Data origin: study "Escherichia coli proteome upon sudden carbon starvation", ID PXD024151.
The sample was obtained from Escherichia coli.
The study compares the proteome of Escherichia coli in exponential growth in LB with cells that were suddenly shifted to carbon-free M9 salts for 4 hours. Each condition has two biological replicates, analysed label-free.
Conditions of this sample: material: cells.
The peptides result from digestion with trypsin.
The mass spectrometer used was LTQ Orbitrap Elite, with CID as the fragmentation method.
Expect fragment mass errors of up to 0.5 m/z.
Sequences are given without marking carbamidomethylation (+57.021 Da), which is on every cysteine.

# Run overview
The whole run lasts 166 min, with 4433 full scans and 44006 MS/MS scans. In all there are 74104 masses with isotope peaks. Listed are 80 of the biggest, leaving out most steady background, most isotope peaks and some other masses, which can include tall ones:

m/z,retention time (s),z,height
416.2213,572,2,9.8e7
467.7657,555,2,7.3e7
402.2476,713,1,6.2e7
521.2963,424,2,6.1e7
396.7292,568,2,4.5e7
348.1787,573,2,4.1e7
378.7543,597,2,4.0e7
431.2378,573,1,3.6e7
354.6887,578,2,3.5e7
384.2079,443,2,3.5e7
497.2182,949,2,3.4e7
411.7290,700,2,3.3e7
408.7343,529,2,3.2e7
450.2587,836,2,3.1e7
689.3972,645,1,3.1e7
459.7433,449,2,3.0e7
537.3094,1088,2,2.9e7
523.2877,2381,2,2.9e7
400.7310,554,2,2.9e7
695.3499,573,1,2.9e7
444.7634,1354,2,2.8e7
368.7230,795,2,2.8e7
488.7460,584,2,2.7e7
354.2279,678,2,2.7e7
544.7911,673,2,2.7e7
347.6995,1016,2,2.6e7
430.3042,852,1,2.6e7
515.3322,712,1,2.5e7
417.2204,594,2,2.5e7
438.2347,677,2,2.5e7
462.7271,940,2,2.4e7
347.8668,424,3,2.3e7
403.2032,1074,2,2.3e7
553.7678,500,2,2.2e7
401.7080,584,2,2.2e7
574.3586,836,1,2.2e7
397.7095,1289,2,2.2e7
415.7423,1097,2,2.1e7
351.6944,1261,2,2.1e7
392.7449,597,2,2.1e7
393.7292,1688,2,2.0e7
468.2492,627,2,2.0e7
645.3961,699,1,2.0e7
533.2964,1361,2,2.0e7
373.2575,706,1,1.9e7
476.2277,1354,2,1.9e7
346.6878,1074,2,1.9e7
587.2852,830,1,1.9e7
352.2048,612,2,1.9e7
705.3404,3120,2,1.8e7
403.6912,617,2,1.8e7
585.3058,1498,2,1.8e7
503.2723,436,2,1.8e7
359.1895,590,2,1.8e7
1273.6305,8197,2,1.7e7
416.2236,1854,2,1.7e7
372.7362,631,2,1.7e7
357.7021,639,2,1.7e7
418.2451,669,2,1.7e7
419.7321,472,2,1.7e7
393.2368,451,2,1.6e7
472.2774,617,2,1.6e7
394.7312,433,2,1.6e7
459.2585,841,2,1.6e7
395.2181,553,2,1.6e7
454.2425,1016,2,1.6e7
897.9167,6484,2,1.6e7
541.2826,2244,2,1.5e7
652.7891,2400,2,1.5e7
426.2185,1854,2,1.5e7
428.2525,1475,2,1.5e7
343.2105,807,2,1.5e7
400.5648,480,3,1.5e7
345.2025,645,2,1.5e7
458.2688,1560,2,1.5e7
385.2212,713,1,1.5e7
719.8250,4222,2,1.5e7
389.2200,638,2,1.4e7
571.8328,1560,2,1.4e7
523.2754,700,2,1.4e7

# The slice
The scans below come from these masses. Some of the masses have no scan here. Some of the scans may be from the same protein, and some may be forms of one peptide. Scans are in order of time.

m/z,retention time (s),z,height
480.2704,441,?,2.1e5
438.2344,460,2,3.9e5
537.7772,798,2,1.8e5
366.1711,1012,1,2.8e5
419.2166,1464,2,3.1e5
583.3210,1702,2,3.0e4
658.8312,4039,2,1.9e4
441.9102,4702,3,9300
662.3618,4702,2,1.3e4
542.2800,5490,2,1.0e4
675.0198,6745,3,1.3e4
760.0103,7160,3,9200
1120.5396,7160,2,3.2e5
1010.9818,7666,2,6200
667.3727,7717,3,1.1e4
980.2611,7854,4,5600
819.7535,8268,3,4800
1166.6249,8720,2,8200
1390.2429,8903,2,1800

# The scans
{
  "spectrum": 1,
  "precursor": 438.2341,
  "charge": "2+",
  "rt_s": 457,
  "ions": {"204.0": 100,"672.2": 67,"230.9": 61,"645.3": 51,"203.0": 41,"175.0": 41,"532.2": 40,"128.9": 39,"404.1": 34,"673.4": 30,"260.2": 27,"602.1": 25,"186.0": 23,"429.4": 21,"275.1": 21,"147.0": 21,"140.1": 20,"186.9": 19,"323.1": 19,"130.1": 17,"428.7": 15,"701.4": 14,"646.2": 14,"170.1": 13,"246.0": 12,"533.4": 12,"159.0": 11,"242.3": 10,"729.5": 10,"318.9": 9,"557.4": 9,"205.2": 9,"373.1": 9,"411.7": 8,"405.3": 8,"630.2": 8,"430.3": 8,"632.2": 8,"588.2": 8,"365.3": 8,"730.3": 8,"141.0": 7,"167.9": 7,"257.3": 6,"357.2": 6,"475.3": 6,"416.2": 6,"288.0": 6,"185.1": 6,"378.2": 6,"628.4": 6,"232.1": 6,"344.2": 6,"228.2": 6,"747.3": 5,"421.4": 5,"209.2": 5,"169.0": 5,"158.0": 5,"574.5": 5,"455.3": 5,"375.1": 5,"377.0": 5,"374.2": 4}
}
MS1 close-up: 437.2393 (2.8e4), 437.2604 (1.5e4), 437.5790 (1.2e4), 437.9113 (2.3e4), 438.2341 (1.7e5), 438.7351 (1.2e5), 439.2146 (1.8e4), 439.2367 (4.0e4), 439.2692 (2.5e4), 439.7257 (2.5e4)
Suggested sequence: TGEIRDGK [likely]; else TEGIRDGK [long shot]
These differ by one swap of neighbours.
Fragments explained for the first candidate: [(128.9, "y1-18"), (147.0, "y1"), (159.0, "b2"), (186.0, "y2-18"), (204.0, "y2"), (288.0, "b3"), (318.9, "y3"), (429.4, "parent-18^2+"), (475.3, "y4"), (588.2, "y5"), (672.2, "b6")]

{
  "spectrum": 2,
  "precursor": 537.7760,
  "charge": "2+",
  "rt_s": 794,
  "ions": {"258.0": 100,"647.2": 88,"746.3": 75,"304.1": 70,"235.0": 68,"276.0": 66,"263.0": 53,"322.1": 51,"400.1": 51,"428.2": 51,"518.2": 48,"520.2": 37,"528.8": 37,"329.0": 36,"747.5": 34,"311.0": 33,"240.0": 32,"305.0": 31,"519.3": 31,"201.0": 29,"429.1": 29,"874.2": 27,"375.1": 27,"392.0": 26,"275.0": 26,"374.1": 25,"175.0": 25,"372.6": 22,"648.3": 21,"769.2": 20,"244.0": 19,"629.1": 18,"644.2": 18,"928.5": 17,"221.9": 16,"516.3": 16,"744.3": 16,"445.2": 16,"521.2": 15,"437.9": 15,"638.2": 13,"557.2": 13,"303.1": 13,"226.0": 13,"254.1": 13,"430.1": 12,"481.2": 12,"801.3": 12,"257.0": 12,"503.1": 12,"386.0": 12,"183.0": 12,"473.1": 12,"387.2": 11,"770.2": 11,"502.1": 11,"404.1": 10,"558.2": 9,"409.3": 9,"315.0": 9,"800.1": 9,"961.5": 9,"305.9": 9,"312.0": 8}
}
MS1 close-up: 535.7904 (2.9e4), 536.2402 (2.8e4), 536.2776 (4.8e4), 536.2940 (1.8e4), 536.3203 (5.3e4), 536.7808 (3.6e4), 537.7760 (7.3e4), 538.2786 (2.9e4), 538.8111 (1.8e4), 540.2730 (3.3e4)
Suggested sequence: LSQVENEQK [near certain]
Peaks accounted for: [(183.0, "b2-18"), (201.0, "b2"), (257.0, "y2-18"), (275.0, "y2"), (311.0, "b3-18"), (329.0, "b3"), (386.0, "y3-18"), (404.1, "y3"), (428.2, "b4"), (481.2, "y8^2+"), (518.2, "y4"), (528.8, "parent-18^2+"), (557.2, "b5"), (647.2, "y5"), (648.3, "y5 13C"), (746.3, "y6"), (874.2, "y7"), (961.5, "y8")]

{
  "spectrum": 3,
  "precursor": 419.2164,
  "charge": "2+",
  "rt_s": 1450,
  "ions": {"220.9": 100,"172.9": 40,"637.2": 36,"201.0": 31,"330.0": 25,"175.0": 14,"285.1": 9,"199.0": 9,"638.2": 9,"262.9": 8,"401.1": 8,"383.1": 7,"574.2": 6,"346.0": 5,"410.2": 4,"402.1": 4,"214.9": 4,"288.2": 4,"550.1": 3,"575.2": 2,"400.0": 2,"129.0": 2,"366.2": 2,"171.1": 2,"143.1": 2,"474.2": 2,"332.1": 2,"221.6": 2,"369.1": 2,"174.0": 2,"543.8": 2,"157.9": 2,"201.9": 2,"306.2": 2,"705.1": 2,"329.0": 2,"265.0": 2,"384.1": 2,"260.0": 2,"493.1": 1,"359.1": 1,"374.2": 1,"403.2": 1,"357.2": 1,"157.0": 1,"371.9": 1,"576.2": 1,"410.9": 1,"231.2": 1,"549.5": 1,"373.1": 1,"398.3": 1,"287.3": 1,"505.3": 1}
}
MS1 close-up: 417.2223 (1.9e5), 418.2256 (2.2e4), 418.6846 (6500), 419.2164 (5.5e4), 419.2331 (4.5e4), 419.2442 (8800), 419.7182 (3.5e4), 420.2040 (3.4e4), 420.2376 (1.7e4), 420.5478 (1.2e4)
Suggested sequence: TVSGFGNR [near certain]
Peaks accounted for: [(172.9, "a2"), (175.0, "y1"), (201.0, "b2"), (346.0, "y3"), (410.2, "parent-18^2+"), (474.2, "b5-18"), (550.1, "y5"), (637.2, "y6"), (638.2, "y6 13C")]

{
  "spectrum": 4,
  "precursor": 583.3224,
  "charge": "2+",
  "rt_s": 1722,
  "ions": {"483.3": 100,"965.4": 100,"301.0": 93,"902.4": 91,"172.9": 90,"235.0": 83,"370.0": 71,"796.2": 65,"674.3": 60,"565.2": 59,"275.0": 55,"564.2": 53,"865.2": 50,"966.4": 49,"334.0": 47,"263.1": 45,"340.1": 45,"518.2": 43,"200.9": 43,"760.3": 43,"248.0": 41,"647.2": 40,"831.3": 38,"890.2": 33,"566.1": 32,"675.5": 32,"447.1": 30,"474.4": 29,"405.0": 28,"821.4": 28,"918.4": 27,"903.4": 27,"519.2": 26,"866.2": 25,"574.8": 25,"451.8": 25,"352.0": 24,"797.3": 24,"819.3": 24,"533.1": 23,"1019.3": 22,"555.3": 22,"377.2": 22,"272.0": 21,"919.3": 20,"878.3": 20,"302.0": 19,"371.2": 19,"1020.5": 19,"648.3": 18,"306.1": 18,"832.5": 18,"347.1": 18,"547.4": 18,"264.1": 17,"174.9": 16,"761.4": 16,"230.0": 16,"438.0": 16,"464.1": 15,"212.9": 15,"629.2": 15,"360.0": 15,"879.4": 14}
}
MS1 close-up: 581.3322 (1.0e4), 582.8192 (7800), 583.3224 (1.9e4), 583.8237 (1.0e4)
Relative to scan 3, this peptide measures about 328.21 Da heavier. Recurring here: that scan's b2. Moved by the same mass: scan 3's y3 to 674.3 (y6 here), y5 to 878.3 (y8 here), y6 to 965.4 (y9 here).
Suggested sequence: TVSGFGNRVTK [near certain]
Peaks accounted for: [(172.9, "a2"), (200.9, "b2"), (230.0, "y2-18"), (248.0, "y2"), (347.1, "y3"), (483.3, "y9^2+"), (674.3, "y6"), (819.3, "b8"), (821.4, "y7"), (878.3, "y8"), (918.4, "b9"), (919.3, "b9 13C"), (965.4, "y9"), (966.4, "y9 13C"), (1019.3, "b10"), (1020.5, "b10 13C")]

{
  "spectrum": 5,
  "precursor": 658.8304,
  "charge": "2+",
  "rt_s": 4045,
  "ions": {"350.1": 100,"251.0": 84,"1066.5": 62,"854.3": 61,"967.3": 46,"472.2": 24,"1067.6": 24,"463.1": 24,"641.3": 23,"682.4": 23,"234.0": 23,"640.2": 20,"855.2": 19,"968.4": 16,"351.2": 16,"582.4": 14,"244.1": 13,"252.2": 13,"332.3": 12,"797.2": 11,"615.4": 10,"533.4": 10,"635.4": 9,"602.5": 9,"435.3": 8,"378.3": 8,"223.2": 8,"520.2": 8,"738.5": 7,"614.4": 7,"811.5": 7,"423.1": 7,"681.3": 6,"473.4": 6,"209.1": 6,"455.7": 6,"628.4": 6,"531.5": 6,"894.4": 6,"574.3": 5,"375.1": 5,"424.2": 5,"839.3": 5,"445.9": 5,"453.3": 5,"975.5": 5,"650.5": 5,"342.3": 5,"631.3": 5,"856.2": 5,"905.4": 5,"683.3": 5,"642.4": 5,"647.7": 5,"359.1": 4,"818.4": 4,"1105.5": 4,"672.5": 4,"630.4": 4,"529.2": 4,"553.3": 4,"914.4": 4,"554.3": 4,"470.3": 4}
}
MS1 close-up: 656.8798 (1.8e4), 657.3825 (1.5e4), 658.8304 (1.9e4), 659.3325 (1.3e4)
Suggested sequence: LHVLGDGSDFEK [near certain]
Peaks accounted for: [(223.2, "a2"), (251.0, "b2"), (350.1, "b3"), (351.2, "b3 13C"), (423.1, "y3"), (435.3, "a4"), (463.1, "b4"), (520.2, "b5"), (602.5, "y11^2+"), (797.2, "y7"), (854.3, "y8"), (855.2, "y8 13C"), (894.4, "b9"), (967.3, "y9"), (968.4, "y9 13C"), (1066.5, "y10"), (1067.6, "y10 13C")]

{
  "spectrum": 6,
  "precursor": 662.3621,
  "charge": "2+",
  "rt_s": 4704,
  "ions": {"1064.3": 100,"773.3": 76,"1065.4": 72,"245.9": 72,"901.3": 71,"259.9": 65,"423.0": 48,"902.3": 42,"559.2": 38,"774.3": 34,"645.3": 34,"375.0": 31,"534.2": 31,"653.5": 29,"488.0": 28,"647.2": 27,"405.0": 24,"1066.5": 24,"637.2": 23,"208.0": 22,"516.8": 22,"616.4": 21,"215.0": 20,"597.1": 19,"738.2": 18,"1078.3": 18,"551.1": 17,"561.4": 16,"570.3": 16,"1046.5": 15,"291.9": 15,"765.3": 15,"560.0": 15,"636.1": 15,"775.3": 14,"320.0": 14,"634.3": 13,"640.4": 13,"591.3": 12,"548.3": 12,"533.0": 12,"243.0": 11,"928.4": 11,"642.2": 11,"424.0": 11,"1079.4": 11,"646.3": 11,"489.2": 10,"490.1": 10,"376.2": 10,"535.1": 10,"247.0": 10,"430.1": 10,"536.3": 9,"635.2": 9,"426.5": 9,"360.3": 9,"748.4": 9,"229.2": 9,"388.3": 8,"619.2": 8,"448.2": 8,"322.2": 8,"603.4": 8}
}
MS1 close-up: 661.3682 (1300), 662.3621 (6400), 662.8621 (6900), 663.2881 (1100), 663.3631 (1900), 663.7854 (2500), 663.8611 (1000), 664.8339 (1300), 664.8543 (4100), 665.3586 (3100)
Suggested sequence: MKYQLTALEAR [near certain]
Peaks accounted for: [(243.0, "b2-17"), (245.9, "y2"), (259.9, "b2"), (375.0, "y3"), (376.2, "y3 13C"), (405.0, "b3-18"), (423.0, "b3"), (424.0, "b3 13C"), (488.0, "y4"), (489.2, "y4 13C"), (551.1, "b4"), (559.2, "y5"), (560.0, "y5 13C"), (636.1, "a5"), (642.2, "y6-18"), (647.2, "b5-17"), (653.5, "parent-18^2+"), (765.3, "b6"), (773.3, "y7"), (774.3, "y7 13C"), (901.3, "y8"), (902.3, "y8 13C"), (1064.3, "y9"), (1065.4, "y9 13C"), (1078.3, "b9"), (1079.4, "b9 13C")]

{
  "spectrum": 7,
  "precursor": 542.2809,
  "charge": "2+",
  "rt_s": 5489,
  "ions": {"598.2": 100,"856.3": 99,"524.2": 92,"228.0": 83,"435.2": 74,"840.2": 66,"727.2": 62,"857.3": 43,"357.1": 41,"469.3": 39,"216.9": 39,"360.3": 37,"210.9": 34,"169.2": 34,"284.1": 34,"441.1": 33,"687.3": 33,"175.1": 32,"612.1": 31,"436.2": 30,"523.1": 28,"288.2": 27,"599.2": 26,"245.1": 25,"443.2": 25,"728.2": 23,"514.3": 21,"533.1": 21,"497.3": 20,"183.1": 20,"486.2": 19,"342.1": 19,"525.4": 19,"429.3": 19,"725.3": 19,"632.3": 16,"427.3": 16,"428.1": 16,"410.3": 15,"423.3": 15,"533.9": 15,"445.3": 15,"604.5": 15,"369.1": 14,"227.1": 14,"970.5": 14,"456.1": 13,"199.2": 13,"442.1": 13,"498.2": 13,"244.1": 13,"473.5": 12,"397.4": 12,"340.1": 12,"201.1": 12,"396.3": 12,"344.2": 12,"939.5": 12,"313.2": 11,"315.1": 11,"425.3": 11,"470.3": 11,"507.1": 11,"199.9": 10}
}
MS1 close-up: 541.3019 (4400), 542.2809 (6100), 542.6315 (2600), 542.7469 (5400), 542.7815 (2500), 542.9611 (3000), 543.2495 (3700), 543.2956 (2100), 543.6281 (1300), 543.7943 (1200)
Suggested sequence: LNEEYFLR [near certain]
Peaks accounted for: [(175.1, "y1"), (210.9, "b2-17"), (228.0, "b2"), (288.2, "y2"), (340.1, "b3-17"), (357.1, "b3"), (435.2, "y3"), (436.2, "y3 13C"), (486.2, "b4"), (533.1, "parent-18^2+"), (598.2, "y4"), (599.2, "y4 13C"), (727.2, "y5"), (728.2, "y5 13C"), (856.3, "y6"), (857.3, "y6 13C"), (970.5, "y7")]

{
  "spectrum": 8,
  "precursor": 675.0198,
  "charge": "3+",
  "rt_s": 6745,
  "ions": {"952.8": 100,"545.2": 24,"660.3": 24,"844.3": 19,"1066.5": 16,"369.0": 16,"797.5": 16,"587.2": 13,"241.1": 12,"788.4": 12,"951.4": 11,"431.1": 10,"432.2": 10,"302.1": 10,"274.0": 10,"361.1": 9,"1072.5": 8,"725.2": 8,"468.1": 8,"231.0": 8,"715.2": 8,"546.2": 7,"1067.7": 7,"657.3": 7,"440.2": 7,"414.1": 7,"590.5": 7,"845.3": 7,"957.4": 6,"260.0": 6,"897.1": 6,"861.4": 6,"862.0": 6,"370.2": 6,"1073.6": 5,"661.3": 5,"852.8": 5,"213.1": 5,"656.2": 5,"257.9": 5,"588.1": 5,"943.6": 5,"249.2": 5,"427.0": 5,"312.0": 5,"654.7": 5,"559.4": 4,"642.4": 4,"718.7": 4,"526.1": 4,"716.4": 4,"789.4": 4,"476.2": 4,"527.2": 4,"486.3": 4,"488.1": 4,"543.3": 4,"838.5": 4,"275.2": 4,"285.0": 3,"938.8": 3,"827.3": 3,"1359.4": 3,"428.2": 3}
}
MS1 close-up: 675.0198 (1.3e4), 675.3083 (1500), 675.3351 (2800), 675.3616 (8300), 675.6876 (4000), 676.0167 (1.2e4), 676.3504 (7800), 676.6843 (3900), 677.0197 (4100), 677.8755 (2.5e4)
Suggested sequence: TETEGQKLEYEQLLDVK [very likely]
Peaks accounted for: [(231.0, "b2"), (361.1, "y3"), (587.2, "y5"), (588.1, "y5 13C"), (654.7, "b11^2+"), (715.2, "y6"), (716.4, "y6 13C"), (718.7, "b12^2+"), (827.3, "y7-17"), (844.3, "y7"), (845.3, "y7 13C"), (897.1, "y15^2+"), (938.8, "b16^2+"), (952.8, "y16-18^2+ or y16-17^2+")]

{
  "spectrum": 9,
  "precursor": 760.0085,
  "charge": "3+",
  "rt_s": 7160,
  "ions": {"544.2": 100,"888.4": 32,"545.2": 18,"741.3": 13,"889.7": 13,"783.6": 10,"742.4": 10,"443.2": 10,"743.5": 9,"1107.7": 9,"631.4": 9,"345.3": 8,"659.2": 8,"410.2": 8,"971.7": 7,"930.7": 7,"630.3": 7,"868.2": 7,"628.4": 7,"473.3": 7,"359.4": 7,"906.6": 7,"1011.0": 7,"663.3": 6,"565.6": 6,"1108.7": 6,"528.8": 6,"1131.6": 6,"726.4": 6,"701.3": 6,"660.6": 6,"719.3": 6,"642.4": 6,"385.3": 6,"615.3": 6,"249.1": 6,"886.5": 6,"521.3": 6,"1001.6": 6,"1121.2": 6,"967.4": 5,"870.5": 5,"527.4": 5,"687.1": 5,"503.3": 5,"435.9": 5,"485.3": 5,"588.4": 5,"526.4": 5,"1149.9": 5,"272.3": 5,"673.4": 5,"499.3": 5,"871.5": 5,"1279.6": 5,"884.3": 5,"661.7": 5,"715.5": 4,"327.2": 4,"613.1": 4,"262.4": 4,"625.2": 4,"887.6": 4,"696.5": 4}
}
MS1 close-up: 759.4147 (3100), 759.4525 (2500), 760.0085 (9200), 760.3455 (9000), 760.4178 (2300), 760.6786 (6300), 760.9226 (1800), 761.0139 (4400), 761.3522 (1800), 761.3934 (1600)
Suggested sequence: SGLNAENYENFIQTDAAINR plus a calcium ion in place of two protons (+37.947 Da), site not determined [toss-up]
Peaks accounted for: [(443.2, "b5"), (473.3, "y4"), (544.2, "y5"), (545.2, "y5 13C"), (659.2, "y6"), (870.5, "y8-18"), (888.4, "y8"), (1001.6, "y9"), (1011.0, "y17^2+")]

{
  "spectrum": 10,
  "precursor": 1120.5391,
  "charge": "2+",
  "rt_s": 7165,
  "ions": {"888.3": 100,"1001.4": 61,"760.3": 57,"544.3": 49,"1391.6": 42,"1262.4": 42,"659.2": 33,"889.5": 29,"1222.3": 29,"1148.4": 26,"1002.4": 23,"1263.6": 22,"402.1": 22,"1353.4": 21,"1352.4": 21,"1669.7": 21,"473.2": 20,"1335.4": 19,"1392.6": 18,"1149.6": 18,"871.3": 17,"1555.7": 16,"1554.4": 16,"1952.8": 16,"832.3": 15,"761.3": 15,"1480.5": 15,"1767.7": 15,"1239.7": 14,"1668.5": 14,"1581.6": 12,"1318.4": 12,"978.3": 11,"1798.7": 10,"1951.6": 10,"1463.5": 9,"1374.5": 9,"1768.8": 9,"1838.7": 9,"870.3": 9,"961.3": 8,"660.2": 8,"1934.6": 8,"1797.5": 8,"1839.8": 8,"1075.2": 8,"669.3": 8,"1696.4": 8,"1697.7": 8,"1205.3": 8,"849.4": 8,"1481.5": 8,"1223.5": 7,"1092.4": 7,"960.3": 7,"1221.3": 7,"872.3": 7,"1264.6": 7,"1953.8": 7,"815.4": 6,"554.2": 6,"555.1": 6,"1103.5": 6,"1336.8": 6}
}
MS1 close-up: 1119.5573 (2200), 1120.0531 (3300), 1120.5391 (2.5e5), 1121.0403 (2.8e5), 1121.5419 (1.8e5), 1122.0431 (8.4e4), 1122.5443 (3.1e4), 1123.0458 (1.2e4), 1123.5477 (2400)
Suggested sequence: SGLNAENYENFIQTDAAINR [near certain]
Peaks accounted for: [(402.1, "y3"), (473.2, "y4"), (544.3, "y5"), (554.2, "b6-18"), (659.2, "y6"), (660.2, "y6 13C"), (669.3, "b7-17"), (760.3, "y7"), (761.3, "y7 13C"), (832.3, "b8-17"), (849.4, "b8"), (870.3, "y8-18"), (871.3, "y8-17"), (872.3, "y8-17 13C"), (888.3, "y8"), (889.5, "y8 13C"), (960.3, "b9-18"), (961.3, "b9-17"), (978.3, "b9"), (1001.4, "y9"), (1002.4, "y9 13C"), (1075.2, "b10-17"), (1092.4, "b10"), (1148.4, "y10"), (1149.6, "y10 13C"), (1221.3, "b11-18"), (1222.3, "b11-17"), (1223.5, "b11-17 13C"), (1262.4, "y11"), (1263.6, "y11 13C"), (1352.4, "b12"), (1353.4, "b12 13C"), (1374.5, "y12-17"), (1391.6, "y12"), (1392.6, "y12 13C"), (1463.5, "b13-17"), (1480.5, "b13"), (1481.5, "b13 13C"), (1581.6, "b14"), (1767.7, "b16"), (1768.8, "b16 13C"), (1838.7, "b17"), (1839.8, "b17 13C")]

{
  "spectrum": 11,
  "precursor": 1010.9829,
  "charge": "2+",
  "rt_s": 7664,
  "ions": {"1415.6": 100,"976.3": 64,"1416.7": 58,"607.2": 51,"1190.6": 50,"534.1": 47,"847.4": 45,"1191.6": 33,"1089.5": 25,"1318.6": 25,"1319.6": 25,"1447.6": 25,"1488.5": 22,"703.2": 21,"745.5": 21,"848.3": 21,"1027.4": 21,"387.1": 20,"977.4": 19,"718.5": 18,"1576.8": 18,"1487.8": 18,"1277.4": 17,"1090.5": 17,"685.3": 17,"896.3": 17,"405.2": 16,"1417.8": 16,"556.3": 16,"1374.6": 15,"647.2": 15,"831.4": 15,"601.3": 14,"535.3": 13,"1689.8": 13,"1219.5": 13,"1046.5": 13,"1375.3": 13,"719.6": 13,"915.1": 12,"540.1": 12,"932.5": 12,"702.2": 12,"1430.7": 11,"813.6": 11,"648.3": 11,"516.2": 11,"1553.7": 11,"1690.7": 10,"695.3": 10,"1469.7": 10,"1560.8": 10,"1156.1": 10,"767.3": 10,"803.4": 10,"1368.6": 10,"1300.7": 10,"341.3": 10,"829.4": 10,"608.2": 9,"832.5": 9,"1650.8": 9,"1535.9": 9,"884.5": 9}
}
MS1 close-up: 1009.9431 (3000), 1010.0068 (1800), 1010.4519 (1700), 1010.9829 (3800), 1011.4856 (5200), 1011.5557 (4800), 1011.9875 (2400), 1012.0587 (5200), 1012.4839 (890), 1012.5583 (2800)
Suggested sequence: TETLEEQTLEEAIEEEK [near certain]
Peaks accounted for: [(387.1, "y3-18"), (405.2, "y3"), (516.2, "y4-18"), (534.1, "y4"), (535.3, "y4 13C"), (556.3, "b5-18"), (647.2, "y5"), (685.3, "b6-18"), (703.2, "b6"), (718.5, "y6"), (803.4, "a7"), (829.4, "y7-18"), (831.4, "b7"), (832.5, "b7 13C"), (847.4, "y7"), (848.3, "y7 13C"), (932.5, "b8"), (976.3, "y8"), (977.4, "y8 13C"), (1027.4, "b9-18"), (1089.5, "y9"), (1090.5, "y9 13C"), (1190.6, "y10"), (1191.6, "y10 13C"), (1318.6, "y11"), (1319.6, "y11 13C"), (1374.6, "b12"), (1430.7, "y12-17"), (1447.6, "y12"), (1469.7, "b13-18"), (1487.8, "b13"), (1576.8, "y13"), (1689.8, "y14"), (1690.7, "y14 13C")]

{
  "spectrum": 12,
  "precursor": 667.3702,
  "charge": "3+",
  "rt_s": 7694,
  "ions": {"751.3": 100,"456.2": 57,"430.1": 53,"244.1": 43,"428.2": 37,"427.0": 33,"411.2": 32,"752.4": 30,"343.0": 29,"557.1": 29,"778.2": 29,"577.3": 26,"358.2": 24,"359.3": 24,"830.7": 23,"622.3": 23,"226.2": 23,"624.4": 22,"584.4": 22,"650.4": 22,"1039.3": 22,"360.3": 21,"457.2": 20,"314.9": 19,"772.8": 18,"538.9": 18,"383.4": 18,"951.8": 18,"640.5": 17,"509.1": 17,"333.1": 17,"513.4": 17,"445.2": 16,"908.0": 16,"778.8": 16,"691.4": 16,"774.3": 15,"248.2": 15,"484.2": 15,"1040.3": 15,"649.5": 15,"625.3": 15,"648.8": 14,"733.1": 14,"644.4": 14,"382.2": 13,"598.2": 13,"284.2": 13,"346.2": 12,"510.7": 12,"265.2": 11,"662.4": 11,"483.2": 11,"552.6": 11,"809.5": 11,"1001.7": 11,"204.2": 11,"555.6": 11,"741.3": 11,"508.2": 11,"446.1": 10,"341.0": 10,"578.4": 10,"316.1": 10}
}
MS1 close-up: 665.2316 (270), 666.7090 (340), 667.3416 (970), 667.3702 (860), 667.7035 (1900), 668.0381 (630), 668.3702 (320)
Suggested sequence: AGDVITSLN(-nh3)GKPISSFAALR [likely]
Peaks accounted for: [(244.1, "b3"), (343.0, "b4"), (428.2, "a5 or b9^2+"), (430.1, "y4"), (456.2, "b5 or b10^2+"), (557.1, "b6"), (577.3, "y5"), (578.4, "y5 13C"), (622.3, "y12^2+"), (751.3, "y7"), (752.4, "y7 13C"), (772.8, "y15^2+"), (1039.3, "b11"), (1040.3, "b11 13C")]

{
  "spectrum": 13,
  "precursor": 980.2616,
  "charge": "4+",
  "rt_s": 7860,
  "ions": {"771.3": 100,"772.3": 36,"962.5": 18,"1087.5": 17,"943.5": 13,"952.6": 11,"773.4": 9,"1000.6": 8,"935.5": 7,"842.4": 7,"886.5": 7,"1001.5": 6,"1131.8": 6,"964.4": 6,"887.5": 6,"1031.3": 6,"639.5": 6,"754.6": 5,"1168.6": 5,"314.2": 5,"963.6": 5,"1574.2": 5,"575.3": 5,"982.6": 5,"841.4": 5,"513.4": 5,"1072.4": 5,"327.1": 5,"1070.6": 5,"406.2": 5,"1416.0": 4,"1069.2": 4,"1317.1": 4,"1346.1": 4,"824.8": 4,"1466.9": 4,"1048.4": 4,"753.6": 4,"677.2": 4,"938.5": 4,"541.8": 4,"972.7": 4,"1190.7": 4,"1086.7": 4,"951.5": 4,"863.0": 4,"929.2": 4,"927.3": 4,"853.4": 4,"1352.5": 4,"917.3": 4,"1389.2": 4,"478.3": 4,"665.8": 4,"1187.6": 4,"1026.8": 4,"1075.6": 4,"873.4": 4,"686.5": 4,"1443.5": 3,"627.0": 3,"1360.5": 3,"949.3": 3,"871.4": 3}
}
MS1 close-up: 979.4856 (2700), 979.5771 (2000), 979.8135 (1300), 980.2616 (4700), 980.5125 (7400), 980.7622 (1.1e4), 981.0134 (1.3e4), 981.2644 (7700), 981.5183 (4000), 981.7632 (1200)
Suggested sequence: TVLTNSGVLYITDDGKHIIQGPMYDVSGTAPVNVTNK [very likely]
Peaks accounted for: [(314.2, "b3"), (575.3, "y5"), (771.3, "y7"), (772.3, "y7 13C"), (842.4, "y8"), (943.5, "y9"), (982.6, "y10-18"), (1000.6, "y10"), (1001.5, "y10 13C"), (1070.6, "y11-17"), (1087.5, "y11")]

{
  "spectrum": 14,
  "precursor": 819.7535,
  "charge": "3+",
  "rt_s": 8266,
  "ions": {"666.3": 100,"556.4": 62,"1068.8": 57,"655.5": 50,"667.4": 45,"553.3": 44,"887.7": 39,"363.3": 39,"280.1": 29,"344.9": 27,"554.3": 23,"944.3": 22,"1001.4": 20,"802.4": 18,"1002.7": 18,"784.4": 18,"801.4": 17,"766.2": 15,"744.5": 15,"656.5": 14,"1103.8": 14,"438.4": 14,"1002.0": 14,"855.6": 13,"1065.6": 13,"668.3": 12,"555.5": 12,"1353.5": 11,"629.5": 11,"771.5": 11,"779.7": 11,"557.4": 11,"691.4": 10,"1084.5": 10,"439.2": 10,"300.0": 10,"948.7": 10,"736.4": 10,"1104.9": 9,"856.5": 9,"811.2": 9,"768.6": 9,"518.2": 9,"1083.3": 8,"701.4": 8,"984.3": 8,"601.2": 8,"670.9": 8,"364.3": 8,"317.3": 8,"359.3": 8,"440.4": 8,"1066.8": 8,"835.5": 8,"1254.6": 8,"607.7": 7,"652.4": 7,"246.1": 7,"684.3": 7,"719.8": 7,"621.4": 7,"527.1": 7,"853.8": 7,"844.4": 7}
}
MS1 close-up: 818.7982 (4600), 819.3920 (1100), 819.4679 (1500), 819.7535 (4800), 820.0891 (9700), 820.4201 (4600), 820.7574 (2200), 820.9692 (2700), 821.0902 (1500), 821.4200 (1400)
Suggested sequence: EPVMNLSESEVQEQLDNLVKR [near certain]
Peaks accounted for: [(553.3, "b5-18"), (629.5, "y5"), (666.3, "b6-18"), (667.4, "b6-18 13C"), (684.3, "b6"), (736.4, "y12^2+"), (744.5, "y6"), (771.5, "b7"), (779.7, "y13^2+"), (844.4, "y14^2+"), (887.7, "y15^2+"), (944.3, "y16^2+"), (1001.4, "y17^2+")]

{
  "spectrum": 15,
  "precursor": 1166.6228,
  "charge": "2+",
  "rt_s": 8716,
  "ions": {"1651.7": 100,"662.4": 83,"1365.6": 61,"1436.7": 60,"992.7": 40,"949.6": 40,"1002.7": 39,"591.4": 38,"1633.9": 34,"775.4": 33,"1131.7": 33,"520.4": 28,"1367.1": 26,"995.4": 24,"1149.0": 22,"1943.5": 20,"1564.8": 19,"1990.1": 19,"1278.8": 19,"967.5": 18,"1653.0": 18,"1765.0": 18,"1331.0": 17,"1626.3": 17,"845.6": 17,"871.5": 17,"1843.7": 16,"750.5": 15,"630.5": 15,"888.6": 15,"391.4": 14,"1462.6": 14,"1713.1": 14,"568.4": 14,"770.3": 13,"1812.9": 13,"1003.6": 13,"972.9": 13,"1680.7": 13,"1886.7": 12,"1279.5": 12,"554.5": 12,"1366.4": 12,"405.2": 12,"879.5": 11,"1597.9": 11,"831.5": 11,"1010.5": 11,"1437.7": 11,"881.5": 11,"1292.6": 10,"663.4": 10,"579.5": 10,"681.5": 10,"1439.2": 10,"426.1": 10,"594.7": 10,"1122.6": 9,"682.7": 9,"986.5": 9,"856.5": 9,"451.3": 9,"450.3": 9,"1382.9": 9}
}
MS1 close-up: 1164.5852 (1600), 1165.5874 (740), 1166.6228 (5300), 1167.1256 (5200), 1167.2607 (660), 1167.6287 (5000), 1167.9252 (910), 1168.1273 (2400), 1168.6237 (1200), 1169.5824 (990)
Suggested sequence: TLQPQLSQASFENLLAAEMLK [near certain]
Peaks accounted for: [(391.4, "y3"), (520.4, "y4"), (568.4, "b5"), (591.4, "y5"), (662.4, "y6"), (681.5, "b6"), (750.5, "b7-18"), (775.4, "y7"), (871.5, "y8-17"), (879.5, "b8-17"), (888.6, "y8"), (949.6, "b9-18"), (967.5, "b9"), (1002.7, "y9"), (1003.6, "y9 13C"), (1131.7, "y10"), (1278.8, "y11"), (1365.6, "y12"), (1366.4, "y12 13C"), (1436.7, "y13"), (1437.7, "y13 13C"), (1564.8, "y14"), (1651.7, "y15"), (1653.0, "b15-18"), (1765.0, "y16"), (1812.9, "b17"), (1990.1, "y18")]

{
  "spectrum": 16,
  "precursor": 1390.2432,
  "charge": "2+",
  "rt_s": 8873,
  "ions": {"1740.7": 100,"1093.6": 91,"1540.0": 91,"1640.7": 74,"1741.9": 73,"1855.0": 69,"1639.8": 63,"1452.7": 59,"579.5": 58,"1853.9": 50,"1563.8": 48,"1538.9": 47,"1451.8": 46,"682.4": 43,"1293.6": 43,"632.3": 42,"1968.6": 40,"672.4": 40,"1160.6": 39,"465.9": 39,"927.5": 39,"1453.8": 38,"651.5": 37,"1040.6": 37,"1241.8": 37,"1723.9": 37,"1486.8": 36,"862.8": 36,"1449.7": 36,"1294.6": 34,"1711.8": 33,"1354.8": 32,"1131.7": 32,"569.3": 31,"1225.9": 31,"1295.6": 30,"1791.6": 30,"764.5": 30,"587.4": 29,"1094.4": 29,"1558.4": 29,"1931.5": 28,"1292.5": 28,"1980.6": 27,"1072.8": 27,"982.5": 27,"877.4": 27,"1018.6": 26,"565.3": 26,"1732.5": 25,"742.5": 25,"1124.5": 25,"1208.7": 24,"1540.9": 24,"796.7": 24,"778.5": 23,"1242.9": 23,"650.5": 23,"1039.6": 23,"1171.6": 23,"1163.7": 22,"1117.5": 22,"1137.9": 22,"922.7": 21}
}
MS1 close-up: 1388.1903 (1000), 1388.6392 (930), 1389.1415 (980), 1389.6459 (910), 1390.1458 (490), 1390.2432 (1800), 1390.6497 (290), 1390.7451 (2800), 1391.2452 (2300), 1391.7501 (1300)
Suggested sequence: ILPM(ox)VQDILTTSGTSLTDINALAYGR [very likely]
Peaks accounted for: [(579.5, "y5"), (632.3, "y6-18"), (650.5, "y6"), (764.5, "y7"), (877.4, "y8"), (927.5, "y18^2+"), (1039.6, "b9"), (1093.6, "y10"), (1094.4, "y10 13C"), (1241.8, "b11"), (1242.9, "b11 13C"), (1293.6, "y12"), (1294.6, "y12 13C"), (1451.8, "y14"), (1486.8, "b14"), (1538.9, "y15"), (1639.8, "y16"), (1640.7, "y16 13C"), (1740.7, "y17"), (1853.9, "y18"), (1855.0, "y18 13C")]

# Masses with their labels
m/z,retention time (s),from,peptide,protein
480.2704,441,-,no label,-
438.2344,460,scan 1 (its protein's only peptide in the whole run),TGEIRDGK (uncertain),"nudK, if the peptide is right (rests on one peptide)"
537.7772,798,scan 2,LSQVENEQK,fliG
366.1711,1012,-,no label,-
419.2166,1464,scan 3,TVSGFGNR,yceH
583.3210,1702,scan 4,TVSGFGNRVTK,yceH
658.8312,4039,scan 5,LHVLGDGSDFEK,waaB
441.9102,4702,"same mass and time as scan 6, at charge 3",MKYQLTALEAR,yceH
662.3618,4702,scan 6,MKYQLTALEAR,yceH
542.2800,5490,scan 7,LNEEYFLR,selU
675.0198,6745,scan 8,TETEGQKLEYEQLLDVK,-
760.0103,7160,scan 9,"SGLNAENYENFIQTDAAINR plus a calcium ion in place of two protons (+37.947 Da), site not determined (only a guess)","degP, if the peptide is right"
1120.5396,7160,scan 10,SGLNAENYENFIQTDAAINR,degP
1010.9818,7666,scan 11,TETLEEQTLEEAIEEEK,ybaL
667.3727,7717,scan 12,AGDVITSLN(-nh3)GKPISSFAALR (uncertain),"degP, if the peptide is right"
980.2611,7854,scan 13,TVLTNSGVLYITDDGKHIIQGPMYDVSGTAPVNVTNK,dsbC
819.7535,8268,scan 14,EPVMNLSESEVQEQLDNLVKR,yceH
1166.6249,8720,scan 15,TLQPQLSQASFENLLAAEMLK,selU
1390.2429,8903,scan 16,ILPM(ox)VQDILTTSGTSLTDINALAYGR,tsaB

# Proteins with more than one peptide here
- Scans 3, 4, 6 and 14: 4 peptides of UPF0502 protein YceH (yceH, Q8X8M9). These scans cover residues 1-11, 45-65 and 70-80 of its 215 residues.
- Scans 7 and 15: 2 peptides of tRNA 2-selenouridine synthase (selU, P33667). These scans cover residues 182-202 and 253-260 of its 364 residues.